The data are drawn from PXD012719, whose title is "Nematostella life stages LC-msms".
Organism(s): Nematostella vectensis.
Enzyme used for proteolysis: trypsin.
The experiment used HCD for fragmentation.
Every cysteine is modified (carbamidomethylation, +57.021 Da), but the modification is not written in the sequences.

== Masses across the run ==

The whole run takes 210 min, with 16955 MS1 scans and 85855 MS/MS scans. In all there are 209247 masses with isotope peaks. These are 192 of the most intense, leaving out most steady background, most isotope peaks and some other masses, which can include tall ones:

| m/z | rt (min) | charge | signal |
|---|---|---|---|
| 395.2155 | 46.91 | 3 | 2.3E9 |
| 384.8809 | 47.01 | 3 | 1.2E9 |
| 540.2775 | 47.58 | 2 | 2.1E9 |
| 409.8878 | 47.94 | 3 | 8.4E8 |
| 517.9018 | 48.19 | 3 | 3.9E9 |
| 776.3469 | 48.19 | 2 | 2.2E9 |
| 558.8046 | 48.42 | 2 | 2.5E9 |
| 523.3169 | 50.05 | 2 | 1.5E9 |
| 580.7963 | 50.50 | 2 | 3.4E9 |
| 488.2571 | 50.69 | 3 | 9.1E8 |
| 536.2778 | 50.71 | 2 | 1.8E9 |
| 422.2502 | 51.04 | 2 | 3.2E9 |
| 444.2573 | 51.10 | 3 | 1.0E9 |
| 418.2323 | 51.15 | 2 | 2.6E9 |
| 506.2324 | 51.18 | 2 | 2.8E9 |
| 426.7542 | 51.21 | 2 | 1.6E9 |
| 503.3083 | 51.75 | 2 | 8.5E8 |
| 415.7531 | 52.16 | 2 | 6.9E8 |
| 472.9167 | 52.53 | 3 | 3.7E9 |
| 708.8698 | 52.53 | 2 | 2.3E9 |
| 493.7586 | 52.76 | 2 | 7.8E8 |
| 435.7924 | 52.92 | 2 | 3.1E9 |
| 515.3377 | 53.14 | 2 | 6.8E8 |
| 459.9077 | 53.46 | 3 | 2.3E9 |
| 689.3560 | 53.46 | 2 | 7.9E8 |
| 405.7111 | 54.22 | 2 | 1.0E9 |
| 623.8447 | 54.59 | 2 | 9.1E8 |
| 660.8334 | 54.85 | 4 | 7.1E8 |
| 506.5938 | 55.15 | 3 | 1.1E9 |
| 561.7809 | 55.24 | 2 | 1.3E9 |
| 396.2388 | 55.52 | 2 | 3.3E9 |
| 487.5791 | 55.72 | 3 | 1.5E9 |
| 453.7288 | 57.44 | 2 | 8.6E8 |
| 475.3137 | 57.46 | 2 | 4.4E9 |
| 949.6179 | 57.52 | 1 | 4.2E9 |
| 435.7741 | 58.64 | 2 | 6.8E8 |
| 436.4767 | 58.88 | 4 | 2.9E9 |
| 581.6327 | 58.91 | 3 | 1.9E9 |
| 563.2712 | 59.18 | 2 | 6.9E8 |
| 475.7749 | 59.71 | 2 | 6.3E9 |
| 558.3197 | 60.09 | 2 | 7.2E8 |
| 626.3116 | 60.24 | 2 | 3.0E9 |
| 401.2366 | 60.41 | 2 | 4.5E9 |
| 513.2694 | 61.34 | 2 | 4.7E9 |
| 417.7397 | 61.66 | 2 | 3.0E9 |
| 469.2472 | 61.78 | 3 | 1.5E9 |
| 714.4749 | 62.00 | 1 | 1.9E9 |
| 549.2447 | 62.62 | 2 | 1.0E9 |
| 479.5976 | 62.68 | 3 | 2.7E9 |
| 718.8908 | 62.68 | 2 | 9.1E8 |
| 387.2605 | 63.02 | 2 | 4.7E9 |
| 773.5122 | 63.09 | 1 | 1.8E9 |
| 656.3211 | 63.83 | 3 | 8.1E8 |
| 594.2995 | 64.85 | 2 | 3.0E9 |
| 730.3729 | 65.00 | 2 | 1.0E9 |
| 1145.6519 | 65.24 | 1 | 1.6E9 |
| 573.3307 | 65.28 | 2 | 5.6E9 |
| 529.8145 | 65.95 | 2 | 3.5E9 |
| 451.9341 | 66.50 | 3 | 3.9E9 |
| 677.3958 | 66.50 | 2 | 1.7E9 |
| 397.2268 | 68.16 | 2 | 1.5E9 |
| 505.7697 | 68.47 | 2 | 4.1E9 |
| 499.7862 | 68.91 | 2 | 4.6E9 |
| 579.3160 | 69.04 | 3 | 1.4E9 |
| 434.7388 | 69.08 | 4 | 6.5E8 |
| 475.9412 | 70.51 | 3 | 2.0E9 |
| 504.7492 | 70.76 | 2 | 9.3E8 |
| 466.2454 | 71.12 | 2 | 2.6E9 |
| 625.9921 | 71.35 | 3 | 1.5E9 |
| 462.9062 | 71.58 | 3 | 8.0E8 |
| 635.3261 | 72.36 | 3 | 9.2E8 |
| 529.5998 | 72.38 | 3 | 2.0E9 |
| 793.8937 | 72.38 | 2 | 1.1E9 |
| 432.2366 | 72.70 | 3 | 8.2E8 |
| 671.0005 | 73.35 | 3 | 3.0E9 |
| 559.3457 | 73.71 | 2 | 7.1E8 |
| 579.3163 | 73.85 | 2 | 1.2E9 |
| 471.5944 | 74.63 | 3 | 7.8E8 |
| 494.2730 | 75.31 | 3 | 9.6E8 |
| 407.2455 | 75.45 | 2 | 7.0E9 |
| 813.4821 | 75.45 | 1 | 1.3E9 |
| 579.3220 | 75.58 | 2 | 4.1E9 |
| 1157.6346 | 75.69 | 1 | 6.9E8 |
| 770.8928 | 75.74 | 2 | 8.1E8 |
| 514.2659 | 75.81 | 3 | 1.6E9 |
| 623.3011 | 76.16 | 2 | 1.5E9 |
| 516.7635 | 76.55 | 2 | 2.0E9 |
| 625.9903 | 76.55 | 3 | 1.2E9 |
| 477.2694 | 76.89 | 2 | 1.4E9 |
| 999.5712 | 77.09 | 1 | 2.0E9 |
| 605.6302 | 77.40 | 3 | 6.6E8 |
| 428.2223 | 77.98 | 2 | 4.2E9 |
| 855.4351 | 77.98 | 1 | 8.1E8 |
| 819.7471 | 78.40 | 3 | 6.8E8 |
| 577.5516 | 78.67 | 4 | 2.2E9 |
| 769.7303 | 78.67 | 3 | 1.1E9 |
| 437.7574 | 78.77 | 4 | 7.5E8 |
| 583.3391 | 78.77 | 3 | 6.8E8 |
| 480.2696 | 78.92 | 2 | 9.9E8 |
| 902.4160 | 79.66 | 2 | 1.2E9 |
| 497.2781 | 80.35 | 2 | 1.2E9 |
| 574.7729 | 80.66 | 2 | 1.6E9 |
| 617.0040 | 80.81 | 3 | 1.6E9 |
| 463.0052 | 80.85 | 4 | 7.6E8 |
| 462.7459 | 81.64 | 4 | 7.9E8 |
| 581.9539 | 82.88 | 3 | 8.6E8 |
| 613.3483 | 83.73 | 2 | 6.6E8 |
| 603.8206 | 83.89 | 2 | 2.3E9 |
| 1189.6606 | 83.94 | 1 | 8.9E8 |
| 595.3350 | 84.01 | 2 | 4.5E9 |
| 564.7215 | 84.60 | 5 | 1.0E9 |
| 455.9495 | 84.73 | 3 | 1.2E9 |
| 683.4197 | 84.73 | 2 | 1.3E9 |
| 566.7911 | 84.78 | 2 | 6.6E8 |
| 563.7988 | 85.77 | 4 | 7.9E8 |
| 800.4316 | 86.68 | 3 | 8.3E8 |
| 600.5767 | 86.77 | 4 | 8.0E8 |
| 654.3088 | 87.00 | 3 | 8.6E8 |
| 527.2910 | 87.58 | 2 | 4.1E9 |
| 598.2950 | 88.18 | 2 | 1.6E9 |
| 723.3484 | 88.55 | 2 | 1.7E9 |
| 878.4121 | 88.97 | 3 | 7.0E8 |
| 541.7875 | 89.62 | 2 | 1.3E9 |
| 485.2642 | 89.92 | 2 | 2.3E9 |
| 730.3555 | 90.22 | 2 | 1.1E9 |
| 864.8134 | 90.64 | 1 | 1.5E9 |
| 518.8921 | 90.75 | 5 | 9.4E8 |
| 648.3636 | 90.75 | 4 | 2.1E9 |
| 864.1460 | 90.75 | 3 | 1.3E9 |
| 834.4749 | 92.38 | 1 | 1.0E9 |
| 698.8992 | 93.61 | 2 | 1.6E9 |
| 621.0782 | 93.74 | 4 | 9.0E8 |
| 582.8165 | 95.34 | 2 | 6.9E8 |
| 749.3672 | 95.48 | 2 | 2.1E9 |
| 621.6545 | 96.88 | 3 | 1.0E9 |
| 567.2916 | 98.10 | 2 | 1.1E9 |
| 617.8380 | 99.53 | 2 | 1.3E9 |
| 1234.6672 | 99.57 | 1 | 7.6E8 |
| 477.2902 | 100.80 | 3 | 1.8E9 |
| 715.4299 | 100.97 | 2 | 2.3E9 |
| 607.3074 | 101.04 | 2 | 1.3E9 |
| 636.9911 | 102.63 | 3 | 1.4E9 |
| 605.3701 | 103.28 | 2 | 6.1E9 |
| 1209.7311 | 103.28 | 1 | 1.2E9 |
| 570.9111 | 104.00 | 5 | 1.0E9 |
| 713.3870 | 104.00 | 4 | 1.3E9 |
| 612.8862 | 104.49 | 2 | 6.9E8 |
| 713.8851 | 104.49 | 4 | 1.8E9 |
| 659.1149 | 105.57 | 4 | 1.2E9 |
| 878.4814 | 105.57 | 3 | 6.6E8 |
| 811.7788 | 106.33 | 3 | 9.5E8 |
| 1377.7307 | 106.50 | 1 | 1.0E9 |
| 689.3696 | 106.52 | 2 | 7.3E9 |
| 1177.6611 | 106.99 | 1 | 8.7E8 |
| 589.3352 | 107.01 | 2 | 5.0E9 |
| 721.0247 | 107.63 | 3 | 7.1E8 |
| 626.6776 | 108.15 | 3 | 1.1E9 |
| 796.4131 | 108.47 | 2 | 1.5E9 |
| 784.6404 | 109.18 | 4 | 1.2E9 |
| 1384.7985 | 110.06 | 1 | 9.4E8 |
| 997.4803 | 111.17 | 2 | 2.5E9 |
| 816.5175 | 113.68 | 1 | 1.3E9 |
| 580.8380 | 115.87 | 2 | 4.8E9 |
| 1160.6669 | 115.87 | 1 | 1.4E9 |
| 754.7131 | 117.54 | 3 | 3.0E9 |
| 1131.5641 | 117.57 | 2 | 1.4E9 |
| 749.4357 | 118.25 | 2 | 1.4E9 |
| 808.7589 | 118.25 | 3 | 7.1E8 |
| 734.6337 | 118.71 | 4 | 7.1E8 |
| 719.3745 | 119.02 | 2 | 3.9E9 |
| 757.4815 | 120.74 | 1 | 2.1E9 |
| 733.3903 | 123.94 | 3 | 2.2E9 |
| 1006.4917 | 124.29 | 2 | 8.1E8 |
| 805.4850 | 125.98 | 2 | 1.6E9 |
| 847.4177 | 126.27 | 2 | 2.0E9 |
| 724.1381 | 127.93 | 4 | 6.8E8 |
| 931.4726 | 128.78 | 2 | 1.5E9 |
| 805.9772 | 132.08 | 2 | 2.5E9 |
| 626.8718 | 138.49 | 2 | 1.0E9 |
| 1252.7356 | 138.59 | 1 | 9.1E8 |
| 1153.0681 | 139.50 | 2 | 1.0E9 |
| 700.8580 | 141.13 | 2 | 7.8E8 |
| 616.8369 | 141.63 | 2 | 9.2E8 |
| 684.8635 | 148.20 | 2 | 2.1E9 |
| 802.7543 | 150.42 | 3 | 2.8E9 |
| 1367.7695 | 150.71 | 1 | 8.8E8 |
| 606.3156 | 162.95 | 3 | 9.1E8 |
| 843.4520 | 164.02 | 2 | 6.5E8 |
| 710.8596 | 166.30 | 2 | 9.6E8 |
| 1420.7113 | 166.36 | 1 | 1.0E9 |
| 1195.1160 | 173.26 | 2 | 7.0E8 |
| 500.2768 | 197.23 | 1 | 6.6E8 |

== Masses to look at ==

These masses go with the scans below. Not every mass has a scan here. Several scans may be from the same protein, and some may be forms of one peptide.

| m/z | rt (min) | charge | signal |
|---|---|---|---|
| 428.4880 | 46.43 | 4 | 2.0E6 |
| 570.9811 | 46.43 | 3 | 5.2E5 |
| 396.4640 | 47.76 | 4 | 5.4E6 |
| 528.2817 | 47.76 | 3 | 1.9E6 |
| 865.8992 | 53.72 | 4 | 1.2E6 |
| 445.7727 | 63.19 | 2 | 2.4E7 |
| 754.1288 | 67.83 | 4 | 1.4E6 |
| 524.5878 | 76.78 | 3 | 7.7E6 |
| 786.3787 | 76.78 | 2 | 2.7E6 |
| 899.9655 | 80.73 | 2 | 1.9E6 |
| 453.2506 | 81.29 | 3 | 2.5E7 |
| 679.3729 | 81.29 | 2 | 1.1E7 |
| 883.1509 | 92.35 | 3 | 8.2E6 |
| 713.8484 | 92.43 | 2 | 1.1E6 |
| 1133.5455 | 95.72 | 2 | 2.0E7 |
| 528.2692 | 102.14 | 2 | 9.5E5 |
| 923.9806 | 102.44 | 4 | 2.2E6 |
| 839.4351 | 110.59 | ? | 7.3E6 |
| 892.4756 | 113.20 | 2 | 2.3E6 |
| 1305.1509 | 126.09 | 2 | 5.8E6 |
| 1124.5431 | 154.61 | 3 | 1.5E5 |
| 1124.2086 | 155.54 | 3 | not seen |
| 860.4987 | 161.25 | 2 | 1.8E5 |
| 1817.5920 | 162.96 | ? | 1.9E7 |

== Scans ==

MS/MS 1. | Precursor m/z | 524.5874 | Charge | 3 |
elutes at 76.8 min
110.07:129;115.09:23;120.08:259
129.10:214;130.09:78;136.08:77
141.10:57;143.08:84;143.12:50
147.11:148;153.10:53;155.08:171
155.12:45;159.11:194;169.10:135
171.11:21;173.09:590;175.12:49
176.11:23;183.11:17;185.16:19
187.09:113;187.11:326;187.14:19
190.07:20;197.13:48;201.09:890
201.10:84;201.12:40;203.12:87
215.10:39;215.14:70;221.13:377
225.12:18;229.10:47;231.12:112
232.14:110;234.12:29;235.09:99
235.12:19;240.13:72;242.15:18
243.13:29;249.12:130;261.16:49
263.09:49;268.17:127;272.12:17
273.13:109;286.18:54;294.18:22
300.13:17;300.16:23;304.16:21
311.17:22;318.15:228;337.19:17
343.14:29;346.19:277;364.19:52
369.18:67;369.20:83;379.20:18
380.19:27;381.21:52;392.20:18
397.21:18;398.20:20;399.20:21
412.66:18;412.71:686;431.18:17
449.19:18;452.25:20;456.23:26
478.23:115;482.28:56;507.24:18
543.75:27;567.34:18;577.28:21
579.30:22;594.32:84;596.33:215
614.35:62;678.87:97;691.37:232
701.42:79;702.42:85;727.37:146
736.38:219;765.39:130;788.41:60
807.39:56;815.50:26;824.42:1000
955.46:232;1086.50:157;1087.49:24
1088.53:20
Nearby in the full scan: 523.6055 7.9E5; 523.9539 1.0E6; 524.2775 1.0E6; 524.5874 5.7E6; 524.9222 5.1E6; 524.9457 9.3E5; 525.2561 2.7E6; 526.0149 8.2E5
Assignment: AEVSVMMPMNIHGR
Confidence: 99%
From: Uncharacterized protein (NEMVEDRAFT_v1g241065, A7RVX8)
Explained peaks:
- H immonium, 110.07
- internal VS-CO, 159.11
- internal VS-H2O, 169.10
- a2, 173.09
- y1, 175.12
- internal VS, 187.11
- b2, 201.09
- internal MP-CO, 201.10
- internal VM-CO, 203.12
- internal MP, 229.10
- internal VM, 231.12
- y2, 232.14
- internal MM-CO, 235.09
- internal MM, 263.09
- internal VSV-H2O, 268.17
- internal VSV, 286.18
- b3, 300.16
- internal SVM, 318.15
- internal PMN, 343.14
- y6++, 364.19
- b4-H2O, 369.18
- y3, 369.20
- y7++, 412.71
- internal SVMM, 449.19
- internal PMNI, 456.23
- y8++, 478.23
- y4, 482.28
- y9++, 543.75
- y5-NH3, 579.30
- y5, 596.33
- y6, 727.37
- y7-NH3, 807.39
- y7, 824.42
- y8, 955.46
- y9, 1086.50
Another precursor seems to contribute: ELHQSLGIPAAASFK/3 at m/z 523.62, with y1 147.11, b2 243.13, y2 294.18, b3 380.19, y3 381.21, y4 452.25, y6 594.32, y7 691.37, b7 765.39

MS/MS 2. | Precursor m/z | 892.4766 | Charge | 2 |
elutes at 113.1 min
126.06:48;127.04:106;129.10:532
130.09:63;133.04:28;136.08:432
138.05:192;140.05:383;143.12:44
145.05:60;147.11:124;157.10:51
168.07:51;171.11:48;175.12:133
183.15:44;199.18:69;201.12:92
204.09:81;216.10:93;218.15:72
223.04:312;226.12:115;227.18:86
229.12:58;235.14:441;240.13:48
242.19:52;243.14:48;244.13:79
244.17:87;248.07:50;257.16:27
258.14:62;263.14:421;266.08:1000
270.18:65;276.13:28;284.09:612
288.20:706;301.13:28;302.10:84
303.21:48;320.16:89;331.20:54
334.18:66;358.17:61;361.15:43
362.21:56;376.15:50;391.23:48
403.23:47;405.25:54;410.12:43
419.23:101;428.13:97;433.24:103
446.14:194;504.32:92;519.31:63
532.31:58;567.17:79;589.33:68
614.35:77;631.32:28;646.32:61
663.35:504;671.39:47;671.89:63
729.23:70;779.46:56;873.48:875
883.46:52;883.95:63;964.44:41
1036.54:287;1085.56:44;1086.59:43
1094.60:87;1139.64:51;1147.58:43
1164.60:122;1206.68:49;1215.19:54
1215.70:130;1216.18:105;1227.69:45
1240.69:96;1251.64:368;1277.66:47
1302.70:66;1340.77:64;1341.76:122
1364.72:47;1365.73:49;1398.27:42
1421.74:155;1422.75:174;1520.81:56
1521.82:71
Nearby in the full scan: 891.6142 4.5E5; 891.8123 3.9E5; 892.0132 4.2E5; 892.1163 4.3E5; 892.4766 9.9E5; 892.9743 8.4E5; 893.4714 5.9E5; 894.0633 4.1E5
Assignment: DKNWTNFVFITTVAK
Confidence: 90%
From: Uncharacterized protein (NEMVEDRAFT_v1g245328, A7SHL9)
Explained peaks:
- y1-H2O, 129.10
- y1-NH3, 130.09
- y1, 147.11
- y2-NH3, 201.12
- y2, 218.15
- b2-H2O, 226.12
- b2, 244.13
- b3, 358.17
- y5, 519.31
- y7, 779.46
- parent-H2O++, 883.46
- parent-NH3++, 883.95
- y10, 1139.64
- y11, 1240.69

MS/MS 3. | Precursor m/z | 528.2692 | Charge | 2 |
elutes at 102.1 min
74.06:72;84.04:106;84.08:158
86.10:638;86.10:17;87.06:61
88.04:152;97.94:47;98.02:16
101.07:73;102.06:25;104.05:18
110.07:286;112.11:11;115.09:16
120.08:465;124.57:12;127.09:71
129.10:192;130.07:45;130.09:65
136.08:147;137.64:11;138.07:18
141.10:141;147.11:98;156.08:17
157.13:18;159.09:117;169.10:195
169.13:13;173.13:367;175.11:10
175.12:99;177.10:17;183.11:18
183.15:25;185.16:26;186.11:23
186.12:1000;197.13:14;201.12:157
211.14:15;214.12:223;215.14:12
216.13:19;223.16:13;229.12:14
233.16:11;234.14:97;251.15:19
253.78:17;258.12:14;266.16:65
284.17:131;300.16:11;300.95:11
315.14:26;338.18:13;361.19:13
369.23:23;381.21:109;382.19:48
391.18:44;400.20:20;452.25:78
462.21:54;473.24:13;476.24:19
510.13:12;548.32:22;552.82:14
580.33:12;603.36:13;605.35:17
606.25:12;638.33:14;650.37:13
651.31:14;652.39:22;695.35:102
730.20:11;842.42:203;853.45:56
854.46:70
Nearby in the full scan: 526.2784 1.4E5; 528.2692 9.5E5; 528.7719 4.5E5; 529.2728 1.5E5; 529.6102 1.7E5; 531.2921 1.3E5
Assignment: NVFGWAFSK
Confidence: 99%
From: Uncharacterized protein (NEMVEDRAFT_v1g241065, A7RVX8)
Explained peaks:
- K-NH3 immonium, 84.08
- a1, 87.06
- F immonium, 120.08
- y1-H2O, 129.10
- y1-NH3, 130.09
- y1, 147.11
- W immonium, 159.09
- a2, 186.12
- b2, 214.12
- y2-H2O, 216.13
- y2, 234.14
- internal GWA, 315.14
- b3, 361.19
- y3, 381.21
- internal FGW, 391.18
- b4-H2O, 400.20
- y4, 452.25
- internal FGWA, 462.21
- y5, 638.33
- y6, 695.35
- y7, 842.42

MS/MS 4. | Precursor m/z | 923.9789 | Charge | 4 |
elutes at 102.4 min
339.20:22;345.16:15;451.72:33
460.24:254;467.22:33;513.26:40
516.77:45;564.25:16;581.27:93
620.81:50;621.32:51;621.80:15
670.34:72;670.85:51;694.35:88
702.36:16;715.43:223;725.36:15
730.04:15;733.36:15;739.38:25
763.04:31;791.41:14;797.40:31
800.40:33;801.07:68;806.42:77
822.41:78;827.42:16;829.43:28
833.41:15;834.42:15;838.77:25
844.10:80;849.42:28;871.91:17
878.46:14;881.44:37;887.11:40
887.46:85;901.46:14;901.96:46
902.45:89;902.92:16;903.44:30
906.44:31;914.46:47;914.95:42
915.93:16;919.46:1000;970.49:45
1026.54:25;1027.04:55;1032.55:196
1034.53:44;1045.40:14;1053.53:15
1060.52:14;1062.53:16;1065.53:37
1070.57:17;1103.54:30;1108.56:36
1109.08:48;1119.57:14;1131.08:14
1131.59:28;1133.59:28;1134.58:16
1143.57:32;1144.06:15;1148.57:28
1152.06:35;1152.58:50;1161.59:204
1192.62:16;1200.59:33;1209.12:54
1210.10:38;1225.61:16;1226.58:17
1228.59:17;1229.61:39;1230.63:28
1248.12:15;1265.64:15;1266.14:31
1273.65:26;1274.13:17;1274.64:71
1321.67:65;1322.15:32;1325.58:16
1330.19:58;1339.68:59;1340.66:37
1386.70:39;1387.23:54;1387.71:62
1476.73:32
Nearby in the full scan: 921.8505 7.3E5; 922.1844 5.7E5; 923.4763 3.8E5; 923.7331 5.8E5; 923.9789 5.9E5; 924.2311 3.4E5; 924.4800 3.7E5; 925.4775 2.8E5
Assignment: IPSTNPEVQHHVPKFEVLYSNLELPQINYER via the M+2 peak
Confidence: 90%
Also possible: IPSTNPEVQHHVPKFEVLYSN[Deamidated]LELPQINYER via the M+1 peak - 5%
A deamidated peptide is hard to tell from a heavier isotope of the unmodified one.
From: Uncharacterized protein (NEMVEDRAFT_v1g241065, A7RVX8)
Explained peaks under the best match:
- internal LPQ, 339.20
- y7-NH3++, 451.72
- y7++, 460.24
- y3, 467.22
- b5, 513.26
- y8++, 516.77
- y4, 581.27
- b11++, 620.81
- b11++ isotope, 621.32
- b12++, 670.34
- y5, 694.35
- b19+++, 739.38
- b21+++, 806.42
- y6, 822.41
- b22+++, 844.10
- b23+++, 887.11
- y7-H2O, 901.46
- y7-NH3, 902.45
- y7, 919.46
- b17++, 970.49
- b18++, 1027.04
- y8, 1032.55
- b10, 1103.54
- b19++, 1108.56
- y18-NH3++, 1119.57
- y9-H2O, 1143.57
- y9, 1161.59
- b21-NH3++, 1200.59
- b21++, 1209.12
- b22++, 1265.64
- b22++ isotope, 1266.14
- b12-H2O, 1321.67
- b23++, 1330.19
- b12, 1339.68
- b24++, 1386.70

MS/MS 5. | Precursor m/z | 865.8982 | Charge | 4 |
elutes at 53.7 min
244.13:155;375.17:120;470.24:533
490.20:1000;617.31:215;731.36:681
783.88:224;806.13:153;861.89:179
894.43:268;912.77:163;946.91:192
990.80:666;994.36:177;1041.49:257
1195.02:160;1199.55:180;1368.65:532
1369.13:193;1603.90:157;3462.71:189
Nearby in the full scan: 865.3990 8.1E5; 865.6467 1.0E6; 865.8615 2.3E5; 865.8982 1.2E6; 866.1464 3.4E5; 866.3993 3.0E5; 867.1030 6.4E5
Assignment: DMKDPHPLHSSIAHPHQESDGTFYNFGHTR via the M+2 peak
Confidence: 90%
From: Uncharacterized protein (NEMVEDRAFT_v1g241065, A7RVX8)
Explained peaks:
- internal KD, 244.13
- b3, 375.17
- y4, 470.24
- b4, 490.20
- y5, 617.31
- y6, 731.36
- b14++, 783.88
- y7, 894.43
- y16++, 946.91
- y8, 1041.49
- y10, 1199.55

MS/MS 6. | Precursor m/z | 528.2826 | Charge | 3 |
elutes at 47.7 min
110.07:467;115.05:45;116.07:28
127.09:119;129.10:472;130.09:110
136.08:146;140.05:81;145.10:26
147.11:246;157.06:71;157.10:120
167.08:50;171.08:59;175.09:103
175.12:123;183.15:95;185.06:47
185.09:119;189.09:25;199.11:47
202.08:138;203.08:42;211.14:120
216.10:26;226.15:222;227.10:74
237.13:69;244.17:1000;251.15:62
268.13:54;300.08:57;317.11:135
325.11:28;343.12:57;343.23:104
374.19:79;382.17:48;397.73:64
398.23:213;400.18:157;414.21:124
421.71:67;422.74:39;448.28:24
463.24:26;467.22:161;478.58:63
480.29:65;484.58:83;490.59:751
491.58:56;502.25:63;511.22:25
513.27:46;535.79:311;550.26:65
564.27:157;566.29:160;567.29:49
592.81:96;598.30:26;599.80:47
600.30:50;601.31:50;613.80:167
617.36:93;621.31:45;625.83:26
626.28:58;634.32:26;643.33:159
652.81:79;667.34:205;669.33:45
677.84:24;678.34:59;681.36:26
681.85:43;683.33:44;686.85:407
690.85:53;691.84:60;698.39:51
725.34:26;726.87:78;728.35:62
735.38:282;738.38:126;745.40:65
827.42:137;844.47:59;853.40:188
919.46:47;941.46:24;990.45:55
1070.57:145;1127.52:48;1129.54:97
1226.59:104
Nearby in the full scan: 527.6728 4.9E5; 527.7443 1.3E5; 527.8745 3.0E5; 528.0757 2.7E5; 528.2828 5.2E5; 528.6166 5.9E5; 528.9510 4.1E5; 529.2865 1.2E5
Assignment: IPSTNPEVQHHVPK
Confidence: 99%
From: Uncharacterized protein (NEMVEDRAFT_v1g241065, A7RVX8)
Explained peaks:
- H immonium, 110.07
- y1-H2O, 129.10
- y1-NH3, 130.09
- y1, 147.11
- a2, 183.15
- b2, 211.14
- y2-H2O, 226.15
- y2, 244.17
- y3, 343.23
- internal HHV, 374.19
- internal PSTN, 400.18
- y7++, 422.74
- y4, 480.29
- y13+++, 490.59
- b5, 513.27
- y9++, 535.79
- y10++, 592.81
- y5, 617.36
- internal PSTNPE, 626.28
- y11-H2O++, 634.32
- y11++, 643.33
- y12-H2O++, 677.84
- y12-NH3++, 678.34
- y12++, 686.85
- y13-NH3++, 726.87
- internal PEVQHH, 728.35
- y13++, 735.38
- y6, 745.40
- y7, 844.47
- y9, 1070.57

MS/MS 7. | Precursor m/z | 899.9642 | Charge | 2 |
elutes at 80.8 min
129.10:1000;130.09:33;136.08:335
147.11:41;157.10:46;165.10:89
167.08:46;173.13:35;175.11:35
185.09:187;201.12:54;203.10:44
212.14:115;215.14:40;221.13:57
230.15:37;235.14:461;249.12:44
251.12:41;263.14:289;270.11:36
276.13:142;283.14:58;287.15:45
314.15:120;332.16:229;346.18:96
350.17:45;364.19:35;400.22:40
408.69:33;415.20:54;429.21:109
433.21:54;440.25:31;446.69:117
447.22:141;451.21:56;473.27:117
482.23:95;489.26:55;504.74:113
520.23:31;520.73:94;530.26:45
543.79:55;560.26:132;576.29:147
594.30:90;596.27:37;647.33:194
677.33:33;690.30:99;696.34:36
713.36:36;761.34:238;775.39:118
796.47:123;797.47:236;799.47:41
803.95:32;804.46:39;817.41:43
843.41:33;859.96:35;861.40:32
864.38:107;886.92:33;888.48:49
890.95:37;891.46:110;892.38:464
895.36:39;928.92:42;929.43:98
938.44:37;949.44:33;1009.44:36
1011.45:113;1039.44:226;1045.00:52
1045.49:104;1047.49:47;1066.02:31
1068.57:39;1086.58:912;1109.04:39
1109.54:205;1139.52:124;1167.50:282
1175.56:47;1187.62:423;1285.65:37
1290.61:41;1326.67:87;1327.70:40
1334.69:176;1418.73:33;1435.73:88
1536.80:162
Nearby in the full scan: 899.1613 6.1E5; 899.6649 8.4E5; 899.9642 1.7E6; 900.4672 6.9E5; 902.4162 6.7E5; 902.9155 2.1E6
Assignment: YVTTFTPTIQASGGVEK
Confidence: 99%
From: Uncharacterized protein (NEMVEDRAFT_v1g245328, A7SHL9)
Explained peaks:
- y1-H2O, 129.10
- y1-NH3, 130.09
- Y immonium, 136.08
- y1, 147.11
- a2, 235.14
- b2, 263.14
- internal TTF-H2O, 332.16
- b3-H2O, 346.18
- internal TTF, 350.17
- b3, 364.19
- internal IQAS, 400.22
- internal PTIQ, 440.25
- b4-H2O, 447.22
- internal TTFT, 451.21
- y5, 489.26
- y11++, 543.79
- y6, 576.29
- b5-H2O, 594.30
- y7, 647.33
- b6, 713.36
- y8, 775.39
- y9, 888.48
- parent-H2O++, 890.95
- parent-NH3++, 891.46
- y11-H2O, 1068.57
- y11, 1086.58
- y12, 1187.62
- y13, 1334.69
- y14-NH3, 1418.73
- y14, 1435.73
- y15, 1536.80

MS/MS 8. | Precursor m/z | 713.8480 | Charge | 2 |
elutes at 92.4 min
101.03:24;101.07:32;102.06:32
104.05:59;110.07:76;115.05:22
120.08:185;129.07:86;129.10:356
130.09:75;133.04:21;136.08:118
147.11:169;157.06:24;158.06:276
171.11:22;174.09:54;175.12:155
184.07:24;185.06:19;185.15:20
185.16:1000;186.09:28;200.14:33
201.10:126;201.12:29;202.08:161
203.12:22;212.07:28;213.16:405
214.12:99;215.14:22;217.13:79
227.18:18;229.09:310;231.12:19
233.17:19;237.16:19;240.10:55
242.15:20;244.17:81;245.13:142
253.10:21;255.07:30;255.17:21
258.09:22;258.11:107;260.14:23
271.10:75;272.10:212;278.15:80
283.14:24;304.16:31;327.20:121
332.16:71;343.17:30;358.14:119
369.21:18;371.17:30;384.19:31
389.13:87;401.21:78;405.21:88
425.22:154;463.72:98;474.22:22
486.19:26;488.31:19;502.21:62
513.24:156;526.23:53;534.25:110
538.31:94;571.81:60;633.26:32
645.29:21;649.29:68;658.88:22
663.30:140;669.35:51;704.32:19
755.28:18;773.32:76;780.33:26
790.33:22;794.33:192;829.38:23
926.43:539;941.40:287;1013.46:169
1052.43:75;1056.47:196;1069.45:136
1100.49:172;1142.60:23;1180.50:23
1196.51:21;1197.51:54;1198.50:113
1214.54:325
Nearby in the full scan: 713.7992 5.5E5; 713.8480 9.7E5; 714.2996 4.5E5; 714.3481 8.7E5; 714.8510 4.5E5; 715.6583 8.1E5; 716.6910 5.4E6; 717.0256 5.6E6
Assignment: LVNSSPCMLFMK
Confidence: 99%
From: Thioredoxin domain-containing protein (NEMVEDRAFT_v1g89807, A7RQK5)
Explained peaks:
- M immonium, 104.05
- F immonium, 120.08
- y1-H2O, 129.10
- y1-NH3, 130.09
- C(cam) immonium, 133.04
- y1, 147.11
- a2, 185.16
- b2, 213.16
- y2-H2O, 260.14
- y2, 278.15
- b3, 327.20
- internal PCM, 389.13
- y3, 425.22
- y7++, 463.72
- internal PCML, 502.21
- y4, 538.31
- internal PCMLF, 649.29
- y5, 669.35
- internal PCMLFM, 780.33
- y6, 829.38
- y7, 926.43
- y8, 1013.46
- y9, 1100.49
- y10-H2O, 1196.51
- y10-NH3, 1197.51
- y10, 1214.54

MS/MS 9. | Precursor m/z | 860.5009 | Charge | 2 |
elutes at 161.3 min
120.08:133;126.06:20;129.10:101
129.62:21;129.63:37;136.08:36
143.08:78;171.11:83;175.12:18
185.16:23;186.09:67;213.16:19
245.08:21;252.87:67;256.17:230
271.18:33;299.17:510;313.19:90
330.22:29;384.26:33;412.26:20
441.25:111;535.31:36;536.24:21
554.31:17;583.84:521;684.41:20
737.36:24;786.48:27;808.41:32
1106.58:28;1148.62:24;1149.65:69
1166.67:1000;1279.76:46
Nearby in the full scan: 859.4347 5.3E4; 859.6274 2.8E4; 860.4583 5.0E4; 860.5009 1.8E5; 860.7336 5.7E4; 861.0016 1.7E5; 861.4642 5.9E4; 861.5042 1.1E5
Assignment: [Carbamyl]-VIGQIPPWLNGTLLR
Confidence: 90%
From: Uncharacterized protein (NEMVEDRAFT_v1g241065, A7RVX8)
Explained peaks:
- b1, 143.08
- internal IG, 171.11
- y1, 175.12
- internal GQ, 186.09
- b2, 256.17
- y2-NH3, 271.18
- internal IGQ, 299.17
- b3, 313.19
- y3-NH3, 384.26
- internal IGQI, 412.26
- b4, 441.25
- y9++, 535.31
- y10++, 583.84
- y7, 786.48
- y10-NH3, 1149.65
- y10, 1166.67
- y11, 1279.76

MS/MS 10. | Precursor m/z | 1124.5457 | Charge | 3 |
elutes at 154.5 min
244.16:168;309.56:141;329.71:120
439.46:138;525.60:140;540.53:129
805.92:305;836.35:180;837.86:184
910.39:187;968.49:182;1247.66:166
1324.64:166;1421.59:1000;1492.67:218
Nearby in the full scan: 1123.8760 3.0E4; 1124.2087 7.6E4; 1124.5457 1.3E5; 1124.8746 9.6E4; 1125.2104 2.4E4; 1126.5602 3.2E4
Assignment: AGETYVHSFGMTENFFILLENPYFMSVPK via the M+3 peak
Confidence: 55%
From: Uncharacterized protein (NEMVEDRAFT_v1g241065, A7RVX8), if the peptide is right
Explained peaks:
- y2, 244.16
- b15++, 836.35
- y8, 968.49
- y11, 1324.64

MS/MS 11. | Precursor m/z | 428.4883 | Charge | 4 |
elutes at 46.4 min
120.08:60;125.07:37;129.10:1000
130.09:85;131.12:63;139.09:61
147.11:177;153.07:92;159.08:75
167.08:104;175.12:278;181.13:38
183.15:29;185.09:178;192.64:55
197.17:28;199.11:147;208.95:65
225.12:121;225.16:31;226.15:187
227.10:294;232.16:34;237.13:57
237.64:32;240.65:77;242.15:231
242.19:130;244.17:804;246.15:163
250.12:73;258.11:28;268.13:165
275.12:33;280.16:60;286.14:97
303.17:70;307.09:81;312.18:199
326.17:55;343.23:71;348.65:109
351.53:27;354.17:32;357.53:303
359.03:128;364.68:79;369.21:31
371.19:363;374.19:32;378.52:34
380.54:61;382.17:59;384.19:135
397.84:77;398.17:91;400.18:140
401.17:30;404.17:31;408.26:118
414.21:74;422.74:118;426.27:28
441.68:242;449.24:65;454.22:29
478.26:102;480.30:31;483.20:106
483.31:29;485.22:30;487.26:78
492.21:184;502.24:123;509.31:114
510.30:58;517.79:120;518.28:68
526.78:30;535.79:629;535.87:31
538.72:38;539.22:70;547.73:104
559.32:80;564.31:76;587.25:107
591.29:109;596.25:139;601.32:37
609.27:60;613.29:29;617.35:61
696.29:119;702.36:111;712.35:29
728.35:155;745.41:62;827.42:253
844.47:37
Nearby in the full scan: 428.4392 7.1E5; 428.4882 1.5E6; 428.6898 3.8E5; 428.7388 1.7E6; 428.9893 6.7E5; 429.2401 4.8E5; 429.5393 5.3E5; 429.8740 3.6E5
Against scan 6, this peptide measures about 128.10 Da heavier. The peaks in common include scan 6's y2, y3, y4, y5, y6, y7, y7++ and y9++.
Assignment: KIPSTNPEVQHHVPK
Confidence: 99%
From: Uncharacterized protein (NEMVEDRAFT_v1g241065, A7RVX8)
Explained peaks:
- y1-H2O, 129.10
- y1-NH3, 130.09
- y1, 147.11
- b2-NH3, 225.16
- y2-H2O, 226.15
- y4++, 240.65
- b2, 242.19
- y2, 244.17
- internal PST-H2O, 268.13
- internal PST, 286.14
- b6-H2O++, 312.18
- internal PEV, 326.17
- y3, 343.23
- y9+++, 357.53
- internal HHV, 374.19
- b4-H2O, 408.26
- y7++, 422.74
- b4, 426.27
- y8-H2O++, 478.26
- y4, 480.30
- y8++, 487.26
- b5-H2O, 509.31
- y9-H2O++, 526.78
- y9++, 535.79
- internal PEVQH, 591.29
- y5, 617.35
- internal PEVQHH, 728.35
- y6, 745.41
- y7, 844.47

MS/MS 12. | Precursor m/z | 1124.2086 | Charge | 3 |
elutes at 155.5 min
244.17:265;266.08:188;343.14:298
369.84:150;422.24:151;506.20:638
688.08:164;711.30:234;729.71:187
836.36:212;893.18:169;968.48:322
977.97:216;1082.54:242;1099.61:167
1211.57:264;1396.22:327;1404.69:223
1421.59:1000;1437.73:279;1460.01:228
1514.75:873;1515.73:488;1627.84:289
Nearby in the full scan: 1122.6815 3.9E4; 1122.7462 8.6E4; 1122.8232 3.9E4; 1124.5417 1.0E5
Assignment: AGETYVHSFGMTENFFILLENPYFMSVPK via the M+2 peak
Confidence: 60%
From: Uncharacterized protein (NEMVEDRAFT_v1g241065, A7RVX8), if the peptide is right
Explained peaks:
- y2, 244.17
- b15++, 836.36
- y8, 968.48
- y9, 1082.54
- y10, 1211.57
- y12, 1437.73

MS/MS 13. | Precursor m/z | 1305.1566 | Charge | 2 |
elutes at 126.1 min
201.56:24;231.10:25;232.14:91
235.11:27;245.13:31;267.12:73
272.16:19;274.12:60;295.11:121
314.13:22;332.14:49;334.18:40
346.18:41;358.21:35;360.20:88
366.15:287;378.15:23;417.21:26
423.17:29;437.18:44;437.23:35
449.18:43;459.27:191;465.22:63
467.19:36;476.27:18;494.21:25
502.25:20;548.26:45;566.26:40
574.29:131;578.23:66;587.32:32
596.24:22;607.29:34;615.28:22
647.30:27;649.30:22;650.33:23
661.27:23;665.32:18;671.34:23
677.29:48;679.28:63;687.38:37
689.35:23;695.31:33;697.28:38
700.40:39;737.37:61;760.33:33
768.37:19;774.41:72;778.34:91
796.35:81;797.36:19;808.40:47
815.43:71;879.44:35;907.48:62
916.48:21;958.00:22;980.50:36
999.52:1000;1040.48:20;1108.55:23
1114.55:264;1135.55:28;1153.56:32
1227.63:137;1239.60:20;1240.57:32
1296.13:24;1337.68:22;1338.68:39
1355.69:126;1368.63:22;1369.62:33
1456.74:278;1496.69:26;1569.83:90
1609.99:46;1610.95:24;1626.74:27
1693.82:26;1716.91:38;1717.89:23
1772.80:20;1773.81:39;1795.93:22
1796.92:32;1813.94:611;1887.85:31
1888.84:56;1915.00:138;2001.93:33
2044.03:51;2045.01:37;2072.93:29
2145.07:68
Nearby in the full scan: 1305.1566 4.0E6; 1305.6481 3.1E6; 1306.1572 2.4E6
Assignment: MYAVTETPFLTQIDPQSLDVQGR
Confidence: 90%
From: Uncharacterized protein (NEMVEDRAFT_v1g241065, A7RVX8)
Explained peaks:
- internal TE, 231.10
- y2, 232.14
- internal YA, 235.11
- internal PF, 245.13
- a2, 267.12
- internal AVT, 272.16
- b2, 295.11
- internal TET-H2O, 314.13
- internal TET, 332.14
- internal YAV, 334.18
- internal TPF, 346.18
- internal PFL, 358.21
- y3, 360.20
- b3, 366.15
- y4, 459.27
- b4, 465.22
- b5-H2O, 548.26
- b5, 566.26
- y5, 574.29
- internal PFLTQ, 587.32
- b6-H2O, 677.29
- y6, 687.38
- b6, 695.31
- internal PFLTQI, 700.40
- y7, 774.41
- b7-H2O, 778.34
- b7, 796.35
- y16++, 907.48
- y17++, 958.00
- y9, 999.52
- b9, 1040.48
- y10, 1114.55
- b10-H2O, 1135.55
- b10, 1153.56
- y11, 1227.63
- y12-H2O, 1337.68
- y12, 1355.69
- y13, 1456.74
- y14, 1569.83
- y16-H2O, 1795.93
- y16-NH3, 1796.92
- y16, 1813.94
- y17, 1915.00
- y18, 2044.03
- y19, 2145.07
Another precursor seems to contribute: LCYVALDFEQEMETAASSSSLEK/2 at m/z 1304.60, with b2 274.12, b3 437.18, y4 476.27, b5 607.29, y7 737.37, y8 808.40, y9 879.44, y12 1240.57, y19 2072.93

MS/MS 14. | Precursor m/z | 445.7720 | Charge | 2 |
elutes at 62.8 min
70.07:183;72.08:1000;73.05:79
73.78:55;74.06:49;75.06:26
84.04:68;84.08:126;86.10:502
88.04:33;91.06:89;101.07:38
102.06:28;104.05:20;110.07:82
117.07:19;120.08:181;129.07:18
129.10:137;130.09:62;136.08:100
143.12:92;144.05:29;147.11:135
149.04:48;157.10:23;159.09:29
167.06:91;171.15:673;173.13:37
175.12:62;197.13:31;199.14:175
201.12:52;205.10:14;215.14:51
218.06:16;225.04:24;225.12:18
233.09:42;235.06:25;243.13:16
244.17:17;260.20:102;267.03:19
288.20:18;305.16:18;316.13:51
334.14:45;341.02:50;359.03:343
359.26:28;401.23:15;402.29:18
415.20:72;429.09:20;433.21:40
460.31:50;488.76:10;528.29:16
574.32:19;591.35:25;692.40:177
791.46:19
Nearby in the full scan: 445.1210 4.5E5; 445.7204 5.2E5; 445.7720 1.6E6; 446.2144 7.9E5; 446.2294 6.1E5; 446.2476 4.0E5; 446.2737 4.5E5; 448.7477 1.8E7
Assignment: unidentified

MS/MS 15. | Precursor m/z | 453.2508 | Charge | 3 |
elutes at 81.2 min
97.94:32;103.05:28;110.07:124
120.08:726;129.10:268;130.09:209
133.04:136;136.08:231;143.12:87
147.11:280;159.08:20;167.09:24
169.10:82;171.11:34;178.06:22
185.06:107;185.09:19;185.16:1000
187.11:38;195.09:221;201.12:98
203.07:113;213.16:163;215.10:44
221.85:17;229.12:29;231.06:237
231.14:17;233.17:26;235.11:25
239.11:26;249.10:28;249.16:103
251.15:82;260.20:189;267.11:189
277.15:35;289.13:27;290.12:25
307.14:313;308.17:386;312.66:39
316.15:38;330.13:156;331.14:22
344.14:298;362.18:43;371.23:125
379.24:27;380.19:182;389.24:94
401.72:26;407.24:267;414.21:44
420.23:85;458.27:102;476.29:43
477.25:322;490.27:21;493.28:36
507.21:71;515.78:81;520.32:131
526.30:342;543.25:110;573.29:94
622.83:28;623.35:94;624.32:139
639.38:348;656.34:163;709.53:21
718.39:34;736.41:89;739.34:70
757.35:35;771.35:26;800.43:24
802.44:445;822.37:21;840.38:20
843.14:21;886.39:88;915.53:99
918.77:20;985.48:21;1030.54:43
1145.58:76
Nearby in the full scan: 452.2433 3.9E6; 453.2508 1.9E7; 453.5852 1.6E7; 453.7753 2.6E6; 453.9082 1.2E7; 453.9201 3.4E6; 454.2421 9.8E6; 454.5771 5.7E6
Assignment: LVDDLYLHELK
Confidence: 99%
From: Uncharacterized protein (NEMVEDRAFT_v1g241065, A7RVX8)
Explained peaks:
- H immonium, 110.07
- y1-H2O, 129.10
- y1-NH3, 130.09
- Y immonium, 136.08
- y1, 147.11
- a2, 185.16
- b2, 213.16
- y2, 260.20
- internal VDD, 330.13
- internal DDL, 344.14
- internal LHE-H2O, 362.18
- y3-H2O, 371.23
- internal LHE, 380.19
- y3, 389.24
- y6++, 401.72
- internal YLH, 414.21
- y7++, 458.27
- internal LHEL, 493.28
- internal DDLY, 507.21
- y8++, 515.78
- y4, 526.30
- internal YLHE, 543.25
- y9++, 573.29
- y10++, 622.83
- y5, 639.38
- y6, 802.44
- y7, 915.53
- y9, 1145.58

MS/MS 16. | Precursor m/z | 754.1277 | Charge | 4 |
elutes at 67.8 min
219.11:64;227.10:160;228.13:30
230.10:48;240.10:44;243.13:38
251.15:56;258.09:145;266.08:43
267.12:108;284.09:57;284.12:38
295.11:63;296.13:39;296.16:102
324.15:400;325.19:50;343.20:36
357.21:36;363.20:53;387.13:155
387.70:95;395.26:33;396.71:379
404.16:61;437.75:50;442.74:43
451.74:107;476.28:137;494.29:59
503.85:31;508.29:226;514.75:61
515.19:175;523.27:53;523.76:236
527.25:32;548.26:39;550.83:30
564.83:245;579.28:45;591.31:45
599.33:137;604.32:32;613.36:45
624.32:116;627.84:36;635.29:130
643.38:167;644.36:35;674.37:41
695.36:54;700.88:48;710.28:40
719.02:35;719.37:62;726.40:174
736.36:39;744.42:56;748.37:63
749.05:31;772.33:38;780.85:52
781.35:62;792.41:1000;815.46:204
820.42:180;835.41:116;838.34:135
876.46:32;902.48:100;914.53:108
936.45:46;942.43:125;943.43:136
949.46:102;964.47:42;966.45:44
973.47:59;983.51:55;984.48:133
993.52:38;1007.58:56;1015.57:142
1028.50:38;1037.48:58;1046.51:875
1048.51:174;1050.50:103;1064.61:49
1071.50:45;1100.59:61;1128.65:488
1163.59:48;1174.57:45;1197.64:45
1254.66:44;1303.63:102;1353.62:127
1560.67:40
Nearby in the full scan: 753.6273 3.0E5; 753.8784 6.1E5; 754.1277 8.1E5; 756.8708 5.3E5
Assignment: KVEHHASIILPPEPCEQPETQDLTSR via the M+2 peak
Confidence: 99%
From: Thioredoxin domain-containing protein (NEMVEDRAFT_v1g89807, A7RQK5)
Explained peaks:
- y5++, 296.16
- internal PPE, 324.15
- b3, 357.21
- y3, 363.20
- internal EPC, 387.13
- b8-H2O++, 442.74
- b8++, 451.74
- y4, 476.28
- b9++, 508.29
- y9-H2O++, 514.75
- internal PCEQ, 515.19
- y9++, 523.76
- b10++, 564.83
- y10-NH3++, 579.28
- y5, 591.31
- b11++, 613.36
- internal PPEPCE, 710.28
- y6, 719.37
- b13++, 726.40
- y13-NH3++, 772.33
- y13++, 780.85
- y13++ isotope, 781.35
- y7, 820.42
- b8, 902.48
- y16++, 942.43
- y8, 949.46
- b17++, 983.51
- b9, 1015.57
- y9-H2O, 1028.50
- y9, 1046.51
- b10, 1128.65
- y10, 1174.57
- y11, 1303.63
- y13, 1560.67

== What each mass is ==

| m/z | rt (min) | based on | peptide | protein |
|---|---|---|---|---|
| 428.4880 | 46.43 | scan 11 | KIPSTNPEVQHHVPK | Uncharacterized protein (A7RVX8) |
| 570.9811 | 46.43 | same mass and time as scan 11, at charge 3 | KIPSTNPEVQHHVPK | Uncharacterized protein (A7RVX8) |
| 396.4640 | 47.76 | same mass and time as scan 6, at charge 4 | IPSTNPEVQHHVPK | Uncharacterized protein (A7RVX8) |
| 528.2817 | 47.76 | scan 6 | IPSTNPEVQHHVPK | Uncharacterized protein (A7RVX8) |
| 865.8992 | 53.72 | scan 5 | DMKDPHPLHSSIAHPHQESDGTFYNFGHTR via the M+2 peak | Uncharacterized protein (A7RVX8) |
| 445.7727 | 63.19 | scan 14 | no label | - |
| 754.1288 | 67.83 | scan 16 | KVEHHASIILPPEPCEQPETQDLTSR via the M+2 peak | Thioredoxin domain-containing protein (A7RQK5) |
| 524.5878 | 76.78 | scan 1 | AEVSVMMPMNIHGR | Uncharacterized protein (A7RVX8) |
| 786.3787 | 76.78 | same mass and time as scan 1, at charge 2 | AEVSVMMPMNIHGR | Uncharacterized protein (A7RVX8) |
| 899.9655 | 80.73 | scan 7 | YVTTFTPTIQASGGVEK | Uncharacterized protein (A7SHL9) |
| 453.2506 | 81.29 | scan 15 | LVDDLYLHELK | Uncharacterized protein (A7RVX8) |
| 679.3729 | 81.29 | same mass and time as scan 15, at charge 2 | LVDDLYLHELK | Uncharacterized protein (A7RVX8) |
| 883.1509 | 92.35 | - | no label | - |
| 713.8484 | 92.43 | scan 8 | LVNSSPCMLFMK | Thioredoxin domain-containing protein (A7RQK5) |
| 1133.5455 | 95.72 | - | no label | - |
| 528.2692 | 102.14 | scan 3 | NVFGWAFSK | Uncharacterized protein (A7RVX8) |
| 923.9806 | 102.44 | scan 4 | IPSTNPEVQHHVPKFEVLYSNLELPQINYER via the M+2 peak | Uncharacterized protein (A7RVX8) |
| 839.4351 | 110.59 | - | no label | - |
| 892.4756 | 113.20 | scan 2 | DKNWTNFVFITTVAK | Uncharacterized protein (A7SHL9) |
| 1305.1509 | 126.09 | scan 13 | MYAVTETPFLTQIDPQSLDVQGR | Uncharacterized protein (A7RVX8) |
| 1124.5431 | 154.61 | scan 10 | AGETYVHSFGMTENFFILLENPYFMSVPK via the M+3 peak (uncertain) | Uncharacterized protein (A7RVX8), if the peptide is right |
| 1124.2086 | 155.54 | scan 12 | AGETYVHSFGMTENFFILLENPYFMSVPK via the M+2 peak (uncertain) | Uncharacterized protein (A7RVX8), if the peptide is right |
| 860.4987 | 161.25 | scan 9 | [Carbamyl]-VIGQIPPWLNGTLLR | Uncharacterized protein (A7RVX8) |
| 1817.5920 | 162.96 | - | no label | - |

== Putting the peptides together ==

- Scans 1, 3, 4, 5, 6, 9, 11, 13 and 15: 9 peptides of Uncharacterized protein (NEMVEDRAFT_v1g241065, A7RVX8). These scans cover residues 24-38, 138-160, 166-195, 265-273, 334-344, 373-404 and 494-507 of its 512 residues. Scans 10 and 12 may belong here too.
- Scans 2 and 7: 2 peptides of Uncharacterized protein (NEMVEDRAFT_v1g245328, A7SHL9). These scans cover residues 180-194 and 214-230 of its 237 residues.
- Scans 8 and 16: 2 peptides of Thioredoxin domain-containing protein (NEMVEDRAFT_v1g89807, A7RQK5). These scans cover residues 79-104 and 108-119 of its 303 residues.